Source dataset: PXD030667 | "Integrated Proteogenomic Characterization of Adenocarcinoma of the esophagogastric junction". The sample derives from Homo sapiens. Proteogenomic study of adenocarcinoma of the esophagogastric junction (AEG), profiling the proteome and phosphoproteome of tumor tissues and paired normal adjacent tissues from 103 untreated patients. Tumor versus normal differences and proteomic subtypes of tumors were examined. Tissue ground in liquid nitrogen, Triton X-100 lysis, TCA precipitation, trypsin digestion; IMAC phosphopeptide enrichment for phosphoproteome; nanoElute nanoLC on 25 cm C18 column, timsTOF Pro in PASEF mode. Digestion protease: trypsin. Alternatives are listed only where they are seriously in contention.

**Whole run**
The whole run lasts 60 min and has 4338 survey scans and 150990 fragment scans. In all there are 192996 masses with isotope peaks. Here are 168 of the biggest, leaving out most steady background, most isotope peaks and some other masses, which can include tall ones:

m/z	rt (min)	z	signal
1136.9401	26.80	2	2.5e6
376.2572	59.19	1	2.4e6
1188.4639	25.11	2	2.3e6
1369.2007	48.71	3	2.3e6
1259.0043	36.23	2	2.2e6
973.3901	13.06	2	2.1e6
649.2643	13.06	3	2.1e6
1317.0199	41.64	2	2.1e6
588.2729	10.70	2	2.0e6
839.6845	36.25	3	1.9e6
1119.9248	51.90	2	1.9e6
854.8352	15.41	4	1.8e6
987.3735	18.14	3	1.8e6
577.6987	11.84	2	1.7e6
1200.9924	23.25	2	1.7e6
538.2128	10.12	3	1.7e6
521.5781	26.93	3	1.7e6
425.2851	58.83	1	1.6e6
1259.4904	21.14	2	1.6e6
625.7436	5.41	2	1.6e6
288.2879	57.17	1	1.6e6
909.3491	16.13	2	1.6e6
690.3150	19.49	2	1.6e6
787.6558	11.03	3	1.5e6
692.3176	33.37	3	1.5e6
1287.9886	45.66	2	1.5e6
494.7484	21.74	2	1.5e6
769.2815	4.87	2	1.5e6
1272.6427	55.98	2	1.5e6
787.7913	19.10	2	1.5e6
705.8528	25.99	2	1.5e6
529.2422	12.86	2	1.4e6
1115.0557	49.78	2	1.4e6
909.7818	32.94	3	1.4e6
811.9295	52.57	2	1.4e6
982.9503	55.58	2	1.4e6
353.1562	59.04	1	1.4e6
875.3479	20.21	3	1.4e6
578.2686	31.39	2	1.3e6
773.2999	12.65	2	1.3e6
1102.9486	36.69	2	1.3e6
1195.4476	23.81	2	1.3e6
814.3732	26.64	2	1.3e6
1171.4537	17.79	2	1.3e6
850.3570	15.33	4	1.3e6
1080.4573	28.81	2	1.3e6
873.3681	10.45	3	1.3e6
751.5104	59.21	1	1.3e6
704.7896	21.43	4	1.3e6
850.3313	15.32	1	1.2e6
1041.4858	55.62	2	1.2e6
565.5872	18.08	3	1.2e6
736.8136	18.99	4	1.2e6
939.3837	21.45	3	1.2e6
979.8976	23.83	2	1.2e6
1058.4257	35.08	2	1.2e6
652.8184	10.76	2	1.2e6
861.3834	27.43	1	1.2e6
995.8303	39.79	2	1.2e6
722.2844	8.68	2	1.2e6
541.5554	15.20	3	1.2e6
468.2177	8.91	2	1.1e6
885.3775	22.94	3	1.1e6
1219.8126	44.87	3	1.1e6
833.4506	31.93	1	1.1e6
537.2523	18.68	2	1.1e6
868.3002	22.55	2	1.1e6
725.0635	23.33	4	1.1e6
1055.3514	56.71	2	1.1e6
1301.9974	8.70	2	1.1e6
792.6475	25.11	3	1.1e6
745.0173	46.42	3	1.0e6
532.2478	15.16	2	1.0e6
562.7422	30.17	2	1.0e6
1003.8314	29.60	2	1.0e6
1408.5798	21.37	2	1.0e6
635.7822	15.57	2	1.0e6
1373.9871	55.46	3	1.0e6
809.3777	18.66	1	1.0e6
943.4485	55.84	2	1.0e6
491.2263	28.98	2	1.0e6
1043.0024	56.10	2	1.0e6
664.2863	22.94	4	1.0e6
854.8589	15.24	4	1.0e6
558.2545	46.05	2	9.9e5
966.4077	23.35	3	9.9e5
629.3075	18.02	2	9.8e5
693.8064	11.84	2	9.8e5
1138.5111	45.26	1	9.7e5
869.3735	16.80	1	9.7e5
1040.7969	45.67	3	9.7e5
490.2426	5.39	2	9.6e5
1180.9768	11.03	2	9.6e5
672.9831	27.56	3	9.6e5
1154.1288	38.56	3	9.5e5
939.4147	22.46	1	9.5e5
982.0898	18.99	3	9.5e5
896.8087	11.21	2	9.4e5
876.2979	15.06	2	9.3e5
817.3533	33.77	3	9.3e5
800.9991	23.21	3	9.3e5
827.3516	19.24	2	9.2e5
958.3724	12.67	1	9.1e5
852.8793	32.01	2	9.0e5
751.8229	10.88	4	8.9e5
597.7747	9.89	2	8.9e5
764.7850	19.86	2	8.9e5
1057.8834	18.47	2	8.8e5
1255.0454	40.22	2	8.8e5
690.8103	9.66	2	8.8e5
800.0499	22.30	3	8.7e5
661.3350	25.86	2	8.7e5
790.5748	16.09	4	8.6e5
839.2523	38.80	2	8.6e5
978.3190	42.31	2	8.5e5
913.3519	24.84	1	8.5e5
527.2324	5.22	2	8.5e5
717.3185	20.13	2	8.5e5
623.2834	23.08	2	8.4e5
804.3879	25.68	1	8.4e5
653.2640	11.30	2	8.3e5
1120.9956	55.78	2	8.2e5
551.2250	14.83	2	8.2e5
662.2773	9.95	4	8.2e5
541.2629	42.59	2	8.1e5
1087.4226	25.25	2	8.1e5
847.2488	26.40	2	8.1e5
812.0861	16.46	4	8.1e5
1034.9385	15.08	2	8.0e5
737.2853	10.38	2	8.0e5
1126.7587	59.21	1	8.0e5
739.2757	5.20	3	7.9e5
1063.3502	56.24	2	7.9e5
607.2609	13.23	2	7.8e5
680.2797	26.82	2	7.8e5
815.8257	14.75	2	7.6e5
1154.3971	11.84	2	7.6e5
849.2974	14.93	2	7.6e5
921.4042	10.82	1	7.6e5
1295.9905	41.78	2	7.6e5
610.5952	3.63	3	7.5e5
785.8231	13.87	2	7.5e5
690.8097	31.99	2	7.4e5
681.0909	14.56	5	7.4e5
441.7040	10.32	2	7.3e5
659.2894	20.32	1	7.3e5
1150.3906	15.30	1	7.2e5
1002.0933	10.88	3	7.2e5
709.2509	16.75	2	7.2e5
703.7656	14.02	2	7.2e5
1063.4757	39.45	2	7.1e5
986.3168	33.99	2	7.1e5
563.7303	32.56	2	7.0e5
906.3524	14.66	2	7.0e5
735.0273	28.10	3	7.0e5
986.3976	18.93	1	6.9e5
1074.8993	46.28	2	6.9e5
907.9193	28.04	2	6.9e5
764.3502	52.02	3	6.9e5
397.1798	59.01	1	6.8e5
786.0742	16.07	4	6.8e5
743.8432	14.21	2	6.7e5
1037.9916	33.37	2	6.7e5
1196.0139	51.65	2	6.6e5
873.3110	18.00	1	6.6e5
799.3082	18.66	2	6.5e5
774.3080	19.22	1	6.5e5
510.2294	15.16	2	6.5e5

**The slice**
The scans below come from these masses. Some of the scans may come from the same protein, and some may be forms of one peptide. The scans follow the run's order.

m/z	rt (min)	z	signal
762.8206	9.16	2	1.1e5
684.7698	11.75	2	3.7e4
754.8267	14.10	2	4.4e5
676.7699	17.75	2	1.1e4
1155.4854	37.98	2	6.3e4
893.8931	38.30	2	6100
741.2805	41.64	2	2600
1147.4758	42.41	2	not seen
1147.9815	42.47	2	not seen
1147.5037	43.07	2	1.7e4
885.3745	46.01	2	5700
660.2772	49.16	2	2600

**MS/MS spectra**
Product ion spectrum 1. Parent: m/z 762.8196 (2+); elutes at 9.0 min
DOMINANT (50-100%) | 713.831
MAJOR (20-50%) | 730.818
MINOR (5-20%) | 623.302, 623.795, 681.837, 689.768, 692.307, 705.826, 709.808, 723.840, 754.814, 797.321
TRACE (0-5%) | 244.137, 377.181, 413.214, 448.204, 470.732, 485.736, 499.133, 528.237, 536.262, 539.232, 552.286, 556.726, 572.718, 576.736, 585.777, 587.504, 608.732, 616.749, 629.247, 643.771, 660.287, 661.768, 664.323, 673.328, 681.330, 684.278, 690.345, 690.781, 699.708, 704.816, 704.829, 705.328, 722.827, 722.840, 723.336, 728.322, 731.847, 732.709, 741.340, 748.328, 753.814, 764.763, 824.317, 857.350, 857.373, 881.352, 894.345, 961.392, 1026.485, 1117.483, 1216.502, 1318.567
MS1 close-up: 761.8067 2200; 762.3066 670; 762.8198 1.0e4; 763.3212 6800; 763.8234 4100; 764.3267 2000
Peak annotations: y6 = 728.322, y7 = 857.373, b2 = 244.137, b4 = 539.232, b6 = 797.321, b9^2 = 572.718, b11^2 = 689.768, y6-64 = 664.323, b10-98 = 1117.483, precursor-98^2 = 713.831, precursor-64^2 = 730.818, precursor-18^2 = 753.814
Best candidate: RSS[Phospho]KEEAEM[Oxidation]AYK
Estimated confidence: leaning
Other contenders: RS[Phospho]SKEEAEM[Oxidation]AYK, doubtful
Too few site-determining ions to place the modification firmly.
Protein: Polymeric immunoglobulin receptor (PIGR, P01833)

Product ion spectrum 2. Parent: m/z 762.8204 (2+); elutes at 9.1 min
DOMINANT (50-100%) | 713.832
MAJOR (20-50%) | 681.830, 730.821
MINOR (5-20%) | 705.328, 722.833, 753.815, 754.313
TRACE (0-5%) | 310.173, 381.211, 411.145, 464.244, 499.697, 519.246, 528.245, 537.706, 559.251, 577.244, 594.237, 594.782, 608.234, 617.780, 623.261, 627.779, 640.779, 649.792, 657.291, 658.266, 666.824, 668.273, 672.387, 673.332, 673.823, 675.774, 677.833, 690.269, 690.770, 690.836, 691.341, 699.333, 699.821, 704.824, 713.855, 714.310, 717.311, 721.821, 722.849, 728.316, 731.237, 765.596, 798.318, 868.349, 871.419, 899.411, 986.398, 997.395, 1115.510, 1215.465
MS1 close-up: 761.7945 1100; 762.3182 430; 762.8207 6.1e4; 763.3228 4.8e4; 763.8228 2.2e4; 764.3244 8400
Peak annotations: y2 = 310.173, y3 = 381.211, y4 = 528.245, y5 = 657.291, y6 = 728.316, y8 = 986.398, b5 = 668.273, b7 = 868.349, b8 = 997.395, b10 = 1215.465, b10^2 = 608.234, y4-64 = 464.244, y11-18^2 = 675.774, b6-98 = 699.333, b8-98 = 899.411, b10-98^2 = 559.251, b11-98^2 = 640.779, precursor-98^2 = 713.832, precursor-64^2 = 730.821, precursor-18^2 = 753.815, precursor-17^2 = 754.313
Best candidate: RSS[Phospho]KEEAEM[Oxidation]AYK
Estimated confidence: tentative
Other contenders: RS[Phospho]SKEEAEM[Oxidation]AYK, tentative
Too few site-determining ions to place the modification firmly.
Protein: Polymeric immunoglobulin receptor (PIGR, P01833)

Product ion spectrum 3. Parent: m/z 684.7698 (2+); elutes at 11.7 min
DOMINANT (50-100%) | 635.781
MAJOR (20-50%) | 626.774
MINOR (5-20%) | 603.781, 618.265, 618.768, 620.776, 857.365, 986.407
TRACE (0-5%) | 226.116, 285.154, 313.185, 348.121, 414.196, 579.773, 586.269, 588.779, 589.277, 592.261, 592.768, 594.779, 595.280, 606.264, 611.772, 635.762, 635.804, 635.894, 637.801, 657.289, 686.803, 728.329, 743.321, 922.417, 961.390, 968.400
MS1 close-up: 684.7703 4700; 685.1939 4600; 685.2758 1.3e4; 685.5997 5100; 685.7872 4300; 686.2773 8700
Peak annotations: y5 = 657.289, y6 = 728.329, y7 = 857.365, y8 = 986.407, y8-64 = 922.417, y8-18 = 968.400, y10-98^2 = 592.261, b3-98 = 285.154, b4-98 = 414.196, b6-17^2 = 348.121, b7-98 = 743.321, b9-98 = 961.390, precursor-98^2 = 635.781, y10-98^2 isotope = 592.768
Best candidate: SS[Phospho]KEEAEM[Oxidation]AYK
Estimated confidence: tentative
Other contenders: S[Phospho]SKEEAEM[Oxidation]AYK, tentative
Too few site-determining ions to place the modification firmly.
Protein: Polymeric immunoglobulin receptor (PIGR, P01833)

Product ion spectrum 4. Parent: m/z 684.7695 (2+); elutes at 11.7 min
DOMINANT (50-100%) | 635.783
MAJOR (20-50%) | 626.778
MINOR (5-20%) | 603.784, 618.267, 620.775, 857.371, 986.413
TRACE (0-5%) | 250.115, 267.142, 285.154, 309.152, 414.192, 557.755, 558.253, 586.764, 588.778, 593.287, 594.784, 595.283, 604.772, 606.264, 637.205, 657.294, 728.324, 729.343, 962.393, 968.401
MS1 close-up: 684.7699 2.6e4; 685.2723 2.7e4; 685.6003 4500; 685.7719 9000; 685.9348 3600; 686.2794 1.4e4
Peak annotations: y5 = 657.294, y6 = 728.324, y7 = 857.371, y8 = 986.413, y9^2 = 557.755, y8-18 = 968.401, b3-98 = 285.154, b4-98 = 414.192, precursor-98^2 = 635.783, y9^2 isotope = 558.253
Best candidate: S[Phospho]SKEEAEM[Oxidation]AYK
Estimated confidence: leaning
Other contenders: SS[Phospho]KEEAEM[Oxidation]AYK, doubtful
Too few site-determining ions to place the modification firmly.
Protein: Polymeric immunoglobulin receptor (PIGR, P01833)

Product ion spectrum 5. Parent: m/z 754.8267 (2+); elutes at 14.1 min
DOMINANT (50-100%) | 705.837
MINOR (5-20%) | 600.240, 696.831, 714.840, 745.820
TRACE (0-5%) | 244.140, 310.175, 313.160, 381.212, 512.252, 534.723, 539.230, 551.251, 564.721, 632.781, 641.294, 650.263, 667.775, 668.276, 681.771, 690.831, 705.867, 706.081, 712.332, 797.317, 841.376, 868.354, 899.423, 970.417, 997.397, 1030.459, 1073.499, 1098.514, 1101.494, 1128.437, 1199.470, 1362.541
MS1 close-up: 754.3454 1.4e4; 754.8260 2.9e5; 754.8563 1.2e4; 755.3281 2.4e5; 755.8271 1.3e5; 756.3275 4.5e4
Peak annotations: y2 = 310.175, y3 = 381.212, y4 = 512.252, y5 = 641.294, y6 = 712.332, y7 = 841.376, y8 = 970.417, y9 = 1098.514, b2 = 244.140, b4 = 539.230, b5 = 668.276, b6 = 797.317, b7 = 868.354, b8 = 997.397, b9 = 1128.437, b9^2 = 564.721, b10 = 1199.470, b10^2 = 600.240, b11 = 1362.541, b11^2 = 681.771, y11-18^2 = 667.775, b3-98 = 313.160, b5-18 = 650.263, b8-98 = 899.423, b9-98 = 1030.459, b10-98 = 1101.494, b10-98^2 = 551.251, b11-98^2 = 632.781, precursor-98^2 = 705.837, precursor-18^2 = 745.820
Best candidate: RSS[Phospho]KEEAEMAYK
Estimated confidence: fairly confident
Other contenders: RS[Phospho]SKEEAEMAYK, doubtful
Too few site-determining ions to place the modification firmly.
Protein: Polymeric immunoglobulin receptor (PIGR, P01833)

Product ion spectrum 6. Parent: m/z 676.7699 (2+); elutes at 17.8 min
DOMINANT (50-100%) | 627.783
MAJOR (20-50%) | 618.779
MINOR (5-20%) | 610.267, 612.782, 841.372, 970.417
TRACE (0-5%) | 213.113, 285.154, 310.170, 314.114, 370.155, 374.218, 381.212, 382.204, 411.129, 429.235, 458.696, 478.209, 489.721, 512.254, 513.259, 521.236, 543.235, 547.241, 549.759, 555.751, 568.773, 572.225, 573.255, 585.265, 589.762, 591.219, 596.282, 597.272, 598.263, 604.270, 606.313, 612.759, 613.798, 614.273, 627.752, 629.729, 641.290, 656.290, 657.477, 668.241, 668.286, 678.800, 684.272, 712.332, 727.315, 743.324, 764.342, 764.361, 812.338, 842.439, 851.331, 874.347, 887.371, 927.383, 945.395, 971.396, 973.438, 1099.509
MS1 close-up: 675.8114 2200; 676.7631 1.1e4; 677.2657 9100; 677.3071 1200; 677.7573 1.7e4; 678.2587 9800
Against scan 5, the neutral mass is about 156.11 Da lighter. The peaks in common include scan 5's y3, y4, y5, y6, y7 and y8.
Peak annotations: y3 = 381.212, y4 = 512.254, y5 = 641.290, y6 = 712.332, y7 = 841.372, y8 = 970.417, y9^2 = 549.759, b3-98 = 285.154, b5-98 = 543.235, b6-98 = 614.273, b7-98 = 743.324, b9-98 = 945.395, precursor-98^2 = 627.783
Best candidate: S[Phospho]SKEEAEMAYK
Estimated confidence: leaning
Other contenders: SS[Phospho]KEEAEMAYK, doubtful
Too few site-determining ions to place the modification firmly.
Protein: Polymeric immunoglobulin receptor (PIGR, P01833)

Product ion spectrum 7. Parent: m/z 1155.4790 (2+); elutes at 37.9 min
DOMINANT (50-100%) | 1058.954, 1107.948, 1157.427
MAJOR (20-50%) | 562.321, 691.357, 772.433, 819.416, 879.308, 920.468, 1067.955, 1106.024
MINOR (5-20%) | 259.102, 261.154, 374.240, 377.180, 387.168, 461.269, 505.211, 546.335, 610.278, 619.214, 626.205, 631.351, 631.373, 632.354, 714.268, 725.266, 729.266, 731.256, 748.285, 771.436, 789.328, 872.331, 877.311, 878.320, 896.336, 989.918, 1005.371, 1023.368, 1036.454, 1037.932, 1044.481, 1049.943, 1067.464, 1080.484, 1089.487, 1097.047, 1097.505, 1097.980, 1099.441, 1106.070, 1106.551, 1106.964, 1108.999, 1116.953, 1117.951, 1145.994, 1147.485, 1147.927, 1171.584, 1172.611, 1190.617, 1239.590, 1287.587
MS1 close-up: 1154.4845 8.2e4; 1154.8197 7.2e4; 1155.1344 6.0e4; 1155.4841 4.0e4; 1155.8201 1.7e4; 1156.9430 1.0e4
Peak annotations: y3 = 261.154, y4 = 374.240, y5 = 461.269, y6 = 562.321, y7 = 691.357, y8 = 819.416, y9 = 920.468, y12 = 1287.587, b7 = 748.285, b10 = 1023.368, b2-18 = 259.102, b4-18 = 387.168, b7-17 = 731.256, b8-18 = 877.311, b10-18 = 1005.371, b8-18 isotope = 878.320
Best candidate: EFGANDNM[Oxidation]GASS[Phospho]ITQETSLGGK
Estimated confidence: tentative
Other contenders: EFGANDNM[Oxidation]GAS[Phospho]SITQETSLGGK, tentative
Too few site-determining ions to place the modification firmly.
Protein: Polymeric immunoglobulin receptor (PIGR, P01833)

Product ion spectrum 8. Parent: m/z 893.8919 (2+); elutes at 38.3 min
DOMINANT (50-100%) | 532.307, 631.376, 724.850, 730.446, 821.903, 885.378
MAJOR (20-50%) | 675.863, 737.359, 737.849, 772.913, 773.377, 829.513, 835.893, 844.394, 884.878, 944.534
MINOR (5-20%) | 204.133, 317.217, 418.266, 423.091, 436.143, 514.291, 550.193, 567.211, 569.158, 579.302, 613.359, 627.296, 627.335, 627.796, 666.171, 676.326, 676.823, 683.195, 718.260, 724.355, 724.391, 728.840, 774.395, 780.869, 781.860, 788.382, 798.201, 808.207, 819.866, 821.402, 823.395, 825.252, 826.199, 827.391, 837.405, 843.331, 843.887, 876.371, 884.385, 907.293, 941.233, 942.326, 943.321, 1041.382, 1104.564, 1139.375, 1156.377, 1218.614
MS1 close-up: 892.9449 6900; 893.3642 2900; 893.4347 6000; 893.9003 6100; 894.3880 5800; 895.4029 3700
Peak annotations: y2 = 204.133, y3 = 317.217, y4 = 418.266, y5 = 532.307, y6 = 631.376, y7 = 730.446, y8 = 829.513, y9 = 944.534, y10 = 1104.564, y11 = 1218.614, b5 = 569.158, b6 = 683.195, b10 = 1156.377, y5-18 = 514.291, y6-18 = 613.359, y14-98^2 = 737.359, y15-98^2 = 780.869, b4-17 = 423.091, b6-17 = 666.171, b7-17 = 826.199, b8-17 = 941.233, b10-17 = 1139.375, precursor-18^2 = 884.878, precursor-17^2 = 885.378
Best candidate: QSS[Phospho]GENC[Carbamidomethyl]DVVVNTLGK
Estimated confidence: leaning
Other contenders: QS[Phospho]SGENC[Carbamidomethyl]DVVVNTLGK, doubtful
Too few site-determining ions to place the modification firmly.
Protein: Polymeric immunoglobulin receptor (PIGR, P01833)

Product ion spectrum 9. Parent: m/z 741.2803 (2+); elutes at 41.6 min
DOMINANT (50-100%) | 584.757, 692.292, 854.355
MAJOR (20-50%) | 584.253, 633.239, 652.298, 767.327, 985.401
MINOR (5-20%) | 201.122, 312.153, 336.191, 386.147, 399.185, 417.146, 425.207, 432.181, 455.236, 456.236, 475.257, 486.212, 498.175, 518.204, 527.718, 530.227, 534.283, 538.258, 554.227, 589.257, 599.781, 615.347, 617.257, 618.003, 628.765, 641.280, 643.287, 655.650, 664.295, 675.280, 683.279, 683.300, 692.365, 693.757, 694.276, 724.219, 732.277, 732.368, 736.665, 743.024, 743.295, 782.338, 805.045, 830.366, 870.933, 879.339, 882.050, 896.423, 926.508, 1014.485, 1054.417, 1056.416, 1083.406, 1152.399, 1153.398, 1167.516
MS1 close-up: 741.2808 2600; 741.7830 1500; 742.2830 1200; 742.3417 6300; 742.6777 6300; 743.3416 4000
Peak annotations: y5 = 652.298, y6 = 767.327, y7 = 854.355, y8 = 985.401, y9 = 1152.399, y10^2 = 633.239, y9-98 = 1054.417, y9-98^2 = 527.718, y10-98 = 1167.516, y10-98^2 = 584.253, b3-18 = 312.153, b4-98 = 399.185, b5-98 = 530.227, b6-98 = 617.257, b8-98 = 879.339, precursor-98^2 = 692.292, precursor-18^2 = 732.277, y9 isotope = 1153.398
Best candidate: TDIS[Phospho]MSDFENSR
Estimated confidence: confident
Protein: Polymeric immunoglobulin receptor (PIGR, P01833)

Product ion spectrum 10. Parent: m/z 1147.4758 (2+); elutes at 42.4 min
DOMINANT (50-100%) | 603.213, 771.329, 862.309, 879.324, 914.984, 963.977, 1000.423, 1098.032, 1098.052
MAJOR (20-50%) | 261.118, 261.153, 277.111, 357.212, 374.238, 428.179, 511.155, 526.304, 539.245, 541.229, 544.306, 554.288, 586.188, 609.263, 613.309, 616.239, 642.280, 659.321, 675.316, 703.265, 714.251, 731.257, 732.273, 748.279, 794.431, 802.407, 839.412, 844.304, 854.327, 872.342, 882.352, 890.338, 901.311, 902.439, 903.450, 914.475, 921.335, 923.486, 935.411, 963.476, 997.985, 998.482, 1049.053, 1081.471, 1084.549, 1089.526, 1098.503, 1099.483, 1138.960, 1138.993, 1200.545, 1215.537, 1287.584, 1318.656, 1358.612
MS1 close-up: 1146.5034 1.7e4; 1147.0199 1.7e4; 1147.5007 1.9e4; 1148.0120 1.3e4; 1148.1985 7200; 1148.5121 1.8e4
Peak annotations: y3 = 261.153, y4 = 374.238, y5 = 541.229, y6 = 642.280, y7 = 771.329, y9 = 1000.423, y11 = 1200.545, y12 = 1287.584, y13 = 1358.612, b7 = 748.279, b8 = 879.324, y4-17 = 357.212, y6-98 = 544.306, y8-17 = 882.352, y9-98 = 902.439, y14-98^2 = 659.321, b6-18 = 616.239, b7-17 = 731.257, b8-17 = 862.309, precursor-98^2 = 1098.503, precursor-17^2 = 1138.960
Best candidate: EFGANDNMGASSITQETS[Phospho]LGGK
Estimated confidence: fairly confident
Other contenders: EFGANDNMGASSITQET[Phospho]SLGGK, doubtful
Too few site-determining ions to place the modification firmly.
Protein: Polymeric immunoglobulin receptor (PIGR, P01833)

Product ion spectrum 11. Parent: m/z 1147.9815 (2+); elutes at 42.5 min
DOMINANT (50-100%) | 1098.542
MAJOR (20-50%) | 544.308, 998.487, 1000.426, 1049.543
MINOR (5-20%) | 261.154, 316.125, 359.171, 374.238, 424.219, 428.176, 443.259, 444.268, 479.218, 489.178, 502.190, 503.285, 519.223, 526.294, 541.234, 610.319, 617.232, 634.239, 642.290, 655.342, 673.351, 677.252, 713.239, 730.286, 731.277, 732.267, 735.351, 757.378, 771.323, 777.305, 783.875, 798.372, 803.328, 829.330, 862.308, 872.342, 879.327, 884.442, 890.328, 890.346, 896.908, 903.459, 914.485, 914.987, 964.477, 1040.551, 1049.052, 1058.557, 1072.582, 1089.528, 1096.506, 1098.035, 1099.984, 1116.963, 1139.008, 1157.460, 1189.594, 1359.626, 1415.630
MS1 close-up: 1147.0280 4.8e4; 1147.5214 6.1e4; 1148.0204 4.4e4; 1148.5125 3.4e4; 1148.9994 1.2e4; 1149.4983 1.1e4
Peak annotations: y3 = 261.154, y4 = 374.238, y5 = 541.234, y6 = 642.290, y7 = 771.323, y9 = 1000.426, y14 = 1415.630, b5 = 519.223, b6 = 634.239, b8 = 879.327, y5-98 = 443.259, y6-98 = 544.308, y7-98 = 673.351, y12-98 = 1189.594, b3-18 = 316.125, b5-17 = 502.190, b7-18 = 730.286, b8-17 = 862.308
Best candidate: EFGANDNMGASSITQETS[Phospho]LGGK picked at isotope +1
Estimated confidence: fairly confident
Protein: Polymeric immunoglobulin receptor (PIGR, P01833)

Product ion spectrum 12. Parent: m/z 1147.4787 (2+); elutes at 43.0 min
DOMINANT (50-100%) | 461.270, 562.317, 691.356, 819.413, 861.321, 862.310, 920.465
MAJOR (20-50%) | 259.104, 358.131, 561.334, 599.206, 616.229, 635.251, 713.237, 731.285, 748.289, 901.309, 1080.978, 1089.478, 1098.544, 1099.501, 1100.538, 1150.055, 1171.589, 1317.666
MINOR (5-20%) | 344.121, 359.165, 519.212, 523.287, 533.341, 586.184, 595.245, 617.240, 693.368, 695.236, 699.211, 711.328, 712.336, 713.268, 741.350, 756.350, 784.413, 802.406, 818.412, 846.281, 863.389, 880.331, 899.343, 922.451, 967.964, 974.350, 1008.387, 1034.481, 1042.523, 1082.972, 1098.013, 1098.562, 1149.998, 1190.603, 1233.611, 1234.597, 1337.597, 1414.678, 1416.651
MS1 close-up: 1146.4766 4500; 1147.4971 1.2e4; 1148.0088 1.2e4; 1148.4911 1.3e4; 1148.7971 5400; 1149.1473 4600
Peak annotations: y5 = 461.270, y6 = 562.317, y7 = 691.356, y8 = 819.413, y9 = 920.465, y21^2 = 1082.972, b5 = 519.212, b7 = 748.289, y8-17 = 802.406, y14-98 = 1317.666, b2-18 = 259.104, b6-18 = 616.229, b8-18 = 861.321, b8-17 = 862.310, int(NDN) = 344.121
Best candidate: EFGANDNMGAS[Phospho]SITQETSLGGK
Estimated confidence: tentative
Other contenders: EFGANDNMGASS[Phospho]ITQETSLGGK, doubtful
Too few site-determining ions to place the modification firmly.
Protein: Polymeric immunoglobulin receptor (PIGR, P01833)

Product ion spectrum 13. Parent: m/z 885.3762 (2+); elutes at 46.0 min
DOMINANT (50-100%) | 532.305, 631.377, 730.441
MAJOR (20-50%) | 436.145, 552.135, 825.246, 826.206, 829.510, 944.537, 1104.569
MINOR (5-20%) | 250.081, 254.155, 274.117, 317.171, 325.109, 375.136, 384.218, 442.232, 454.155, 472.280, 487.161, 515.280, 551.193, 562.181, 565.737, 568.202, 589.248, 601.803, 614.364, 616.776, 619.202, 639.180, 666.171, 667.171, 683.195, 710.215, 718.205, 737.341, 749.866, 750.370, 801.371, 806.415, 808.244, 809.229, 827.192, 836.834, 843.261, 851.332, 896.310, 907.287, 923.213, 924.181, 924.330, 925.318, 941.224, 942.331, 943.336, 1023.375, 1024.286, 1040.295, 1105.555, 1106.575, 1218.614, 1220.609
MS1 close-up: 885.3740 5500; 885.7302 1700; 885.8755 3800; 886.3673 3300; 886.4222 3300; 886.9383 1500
Peak annotations: y5 = 532.305, y6 = 631.377, y7 = 730.441, y8 = 829.510, y9 = 944.537, y10 = 1104.569, y11 = 1218.614, b5 = 552.135, b6 = 666.171, b7 = 826.206, b8 = 941.224, b9 = 1040.295, y5-17 = 515.280, y14-98^2 = 737.341, b4-98 = 325.109, b5-98 = 454.155, b6-98 = 568.202, b8-98 = 843.261, b8-18 = 923.213, b9-98 = 942.331
Best candidate: [Gln->pyro-Glu]-QSS[Phospho]GENC[Carbamidomethyl]DVVVNTLGK
Estimated confidence: tentative
Other contenders: [Gln->pyro-Glu]-QS[Phospho]SGENC[Carbamidomethyl]DVVVNTLGK, tentative
Too few site-determining ions to place the modification firmly.
Protein: Polymeric immunoglobulin receptor (PIGR, P01833)

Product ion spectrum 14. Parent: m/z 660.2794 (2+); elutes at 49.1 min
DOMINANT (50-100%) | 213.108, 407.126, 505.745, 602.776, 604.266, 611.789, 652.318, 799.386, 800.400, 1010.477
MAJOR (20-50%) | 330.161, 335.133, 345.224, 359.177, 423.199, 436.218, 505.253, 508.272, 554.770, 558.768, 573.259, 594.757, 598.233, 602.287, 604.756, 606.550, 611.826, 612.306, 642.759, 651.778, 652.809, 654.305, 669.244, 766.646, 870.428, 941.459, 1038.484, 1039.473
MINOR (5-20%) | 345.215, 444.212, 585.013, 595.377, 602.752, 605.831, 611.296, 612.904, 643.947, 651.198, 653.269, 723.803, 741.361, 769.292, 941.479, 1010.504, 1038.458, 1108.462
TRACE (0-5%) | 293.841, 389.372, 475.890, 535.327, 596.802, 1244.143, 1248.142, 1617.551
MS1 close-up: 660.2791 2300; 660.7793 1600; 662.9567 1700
Peak annotations: y3 = 345.224, y4 = 505.253, y5 = 652.318, y6 = 799.386, y7 = 870.428, y8 = 941.459, y9 = 1108.462, y9-98 = 1010.477, y9-98^2 = 505.745, b5-98 = 423.199, precursor-98^2 = 611.296, precursor-17^2 = 651.778
Best candidate: NPS[Phospho]AAFFC[Carbamidomethyl]VAR
Estimated confidence: confident
Protein: Gamma-glutamylcyclotransferase (GGCT, O75223)

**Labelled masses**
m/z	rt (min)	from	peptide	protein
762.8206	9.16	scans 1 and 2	RSS[Phospho]KEEAEM[Oxidation]AYK (site uncertain)	PIGR
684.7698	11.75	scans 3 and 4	S[Phospho]SKEEAEM[Oxidation]AYK (site uncertain)	PIGR
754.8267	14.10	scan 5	RSS[Phospho]KEEAEMAYK (site uncertain)	PIGR
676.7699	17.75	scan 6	S[Phospho]SKEEAEMAYK (site uncertain)	PIGR
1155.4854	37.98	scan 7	EFGANDNM[Oxidation]GASS[Phospho]ITQETSLGGK (site uncertain)	PIGR
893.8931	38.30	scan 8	QSS[Phospho]GENC[Carbamidomethyl]DVVVNTLGK (site uncertain)	PIGR
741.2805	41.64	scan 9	TDIS[Phospho]MSDFENSR	PIGR
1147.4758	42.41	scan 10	EFGANDNMGASSITQETS[Phospho]LGGK (site uncertain)	PIGR
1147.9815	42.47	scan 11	EFGANDNMGASSITQETS[Phospho]LGGK picked at isotope +1	PIGR
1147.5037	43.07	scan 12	EFGANDNMGAS[Phospho]SITQETSLGGK (site uncertain)	PIGR
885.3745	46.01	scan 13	[Gln->pyro-Glu]-QSS[Phospho]GENC[Carbamidomethyl]DVVVNTLGK (site uncertain)	PIGR
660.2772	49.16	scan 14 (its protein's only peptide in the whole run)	NPS[Phospho]AAFFC[Carbamidomethyl]VAR	GGCT (rests on one peptide)

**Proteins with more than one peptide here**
- Scans 1, 2, 3, 4, 5, 6, 7, 8, 9, 10, 11, 12 and 13: 5 peptides of Polymeric immunoglobulin receptor (PIGR, P01833). These scans cover residues 273-288, 679-712 and 733-744 of its 764 residues.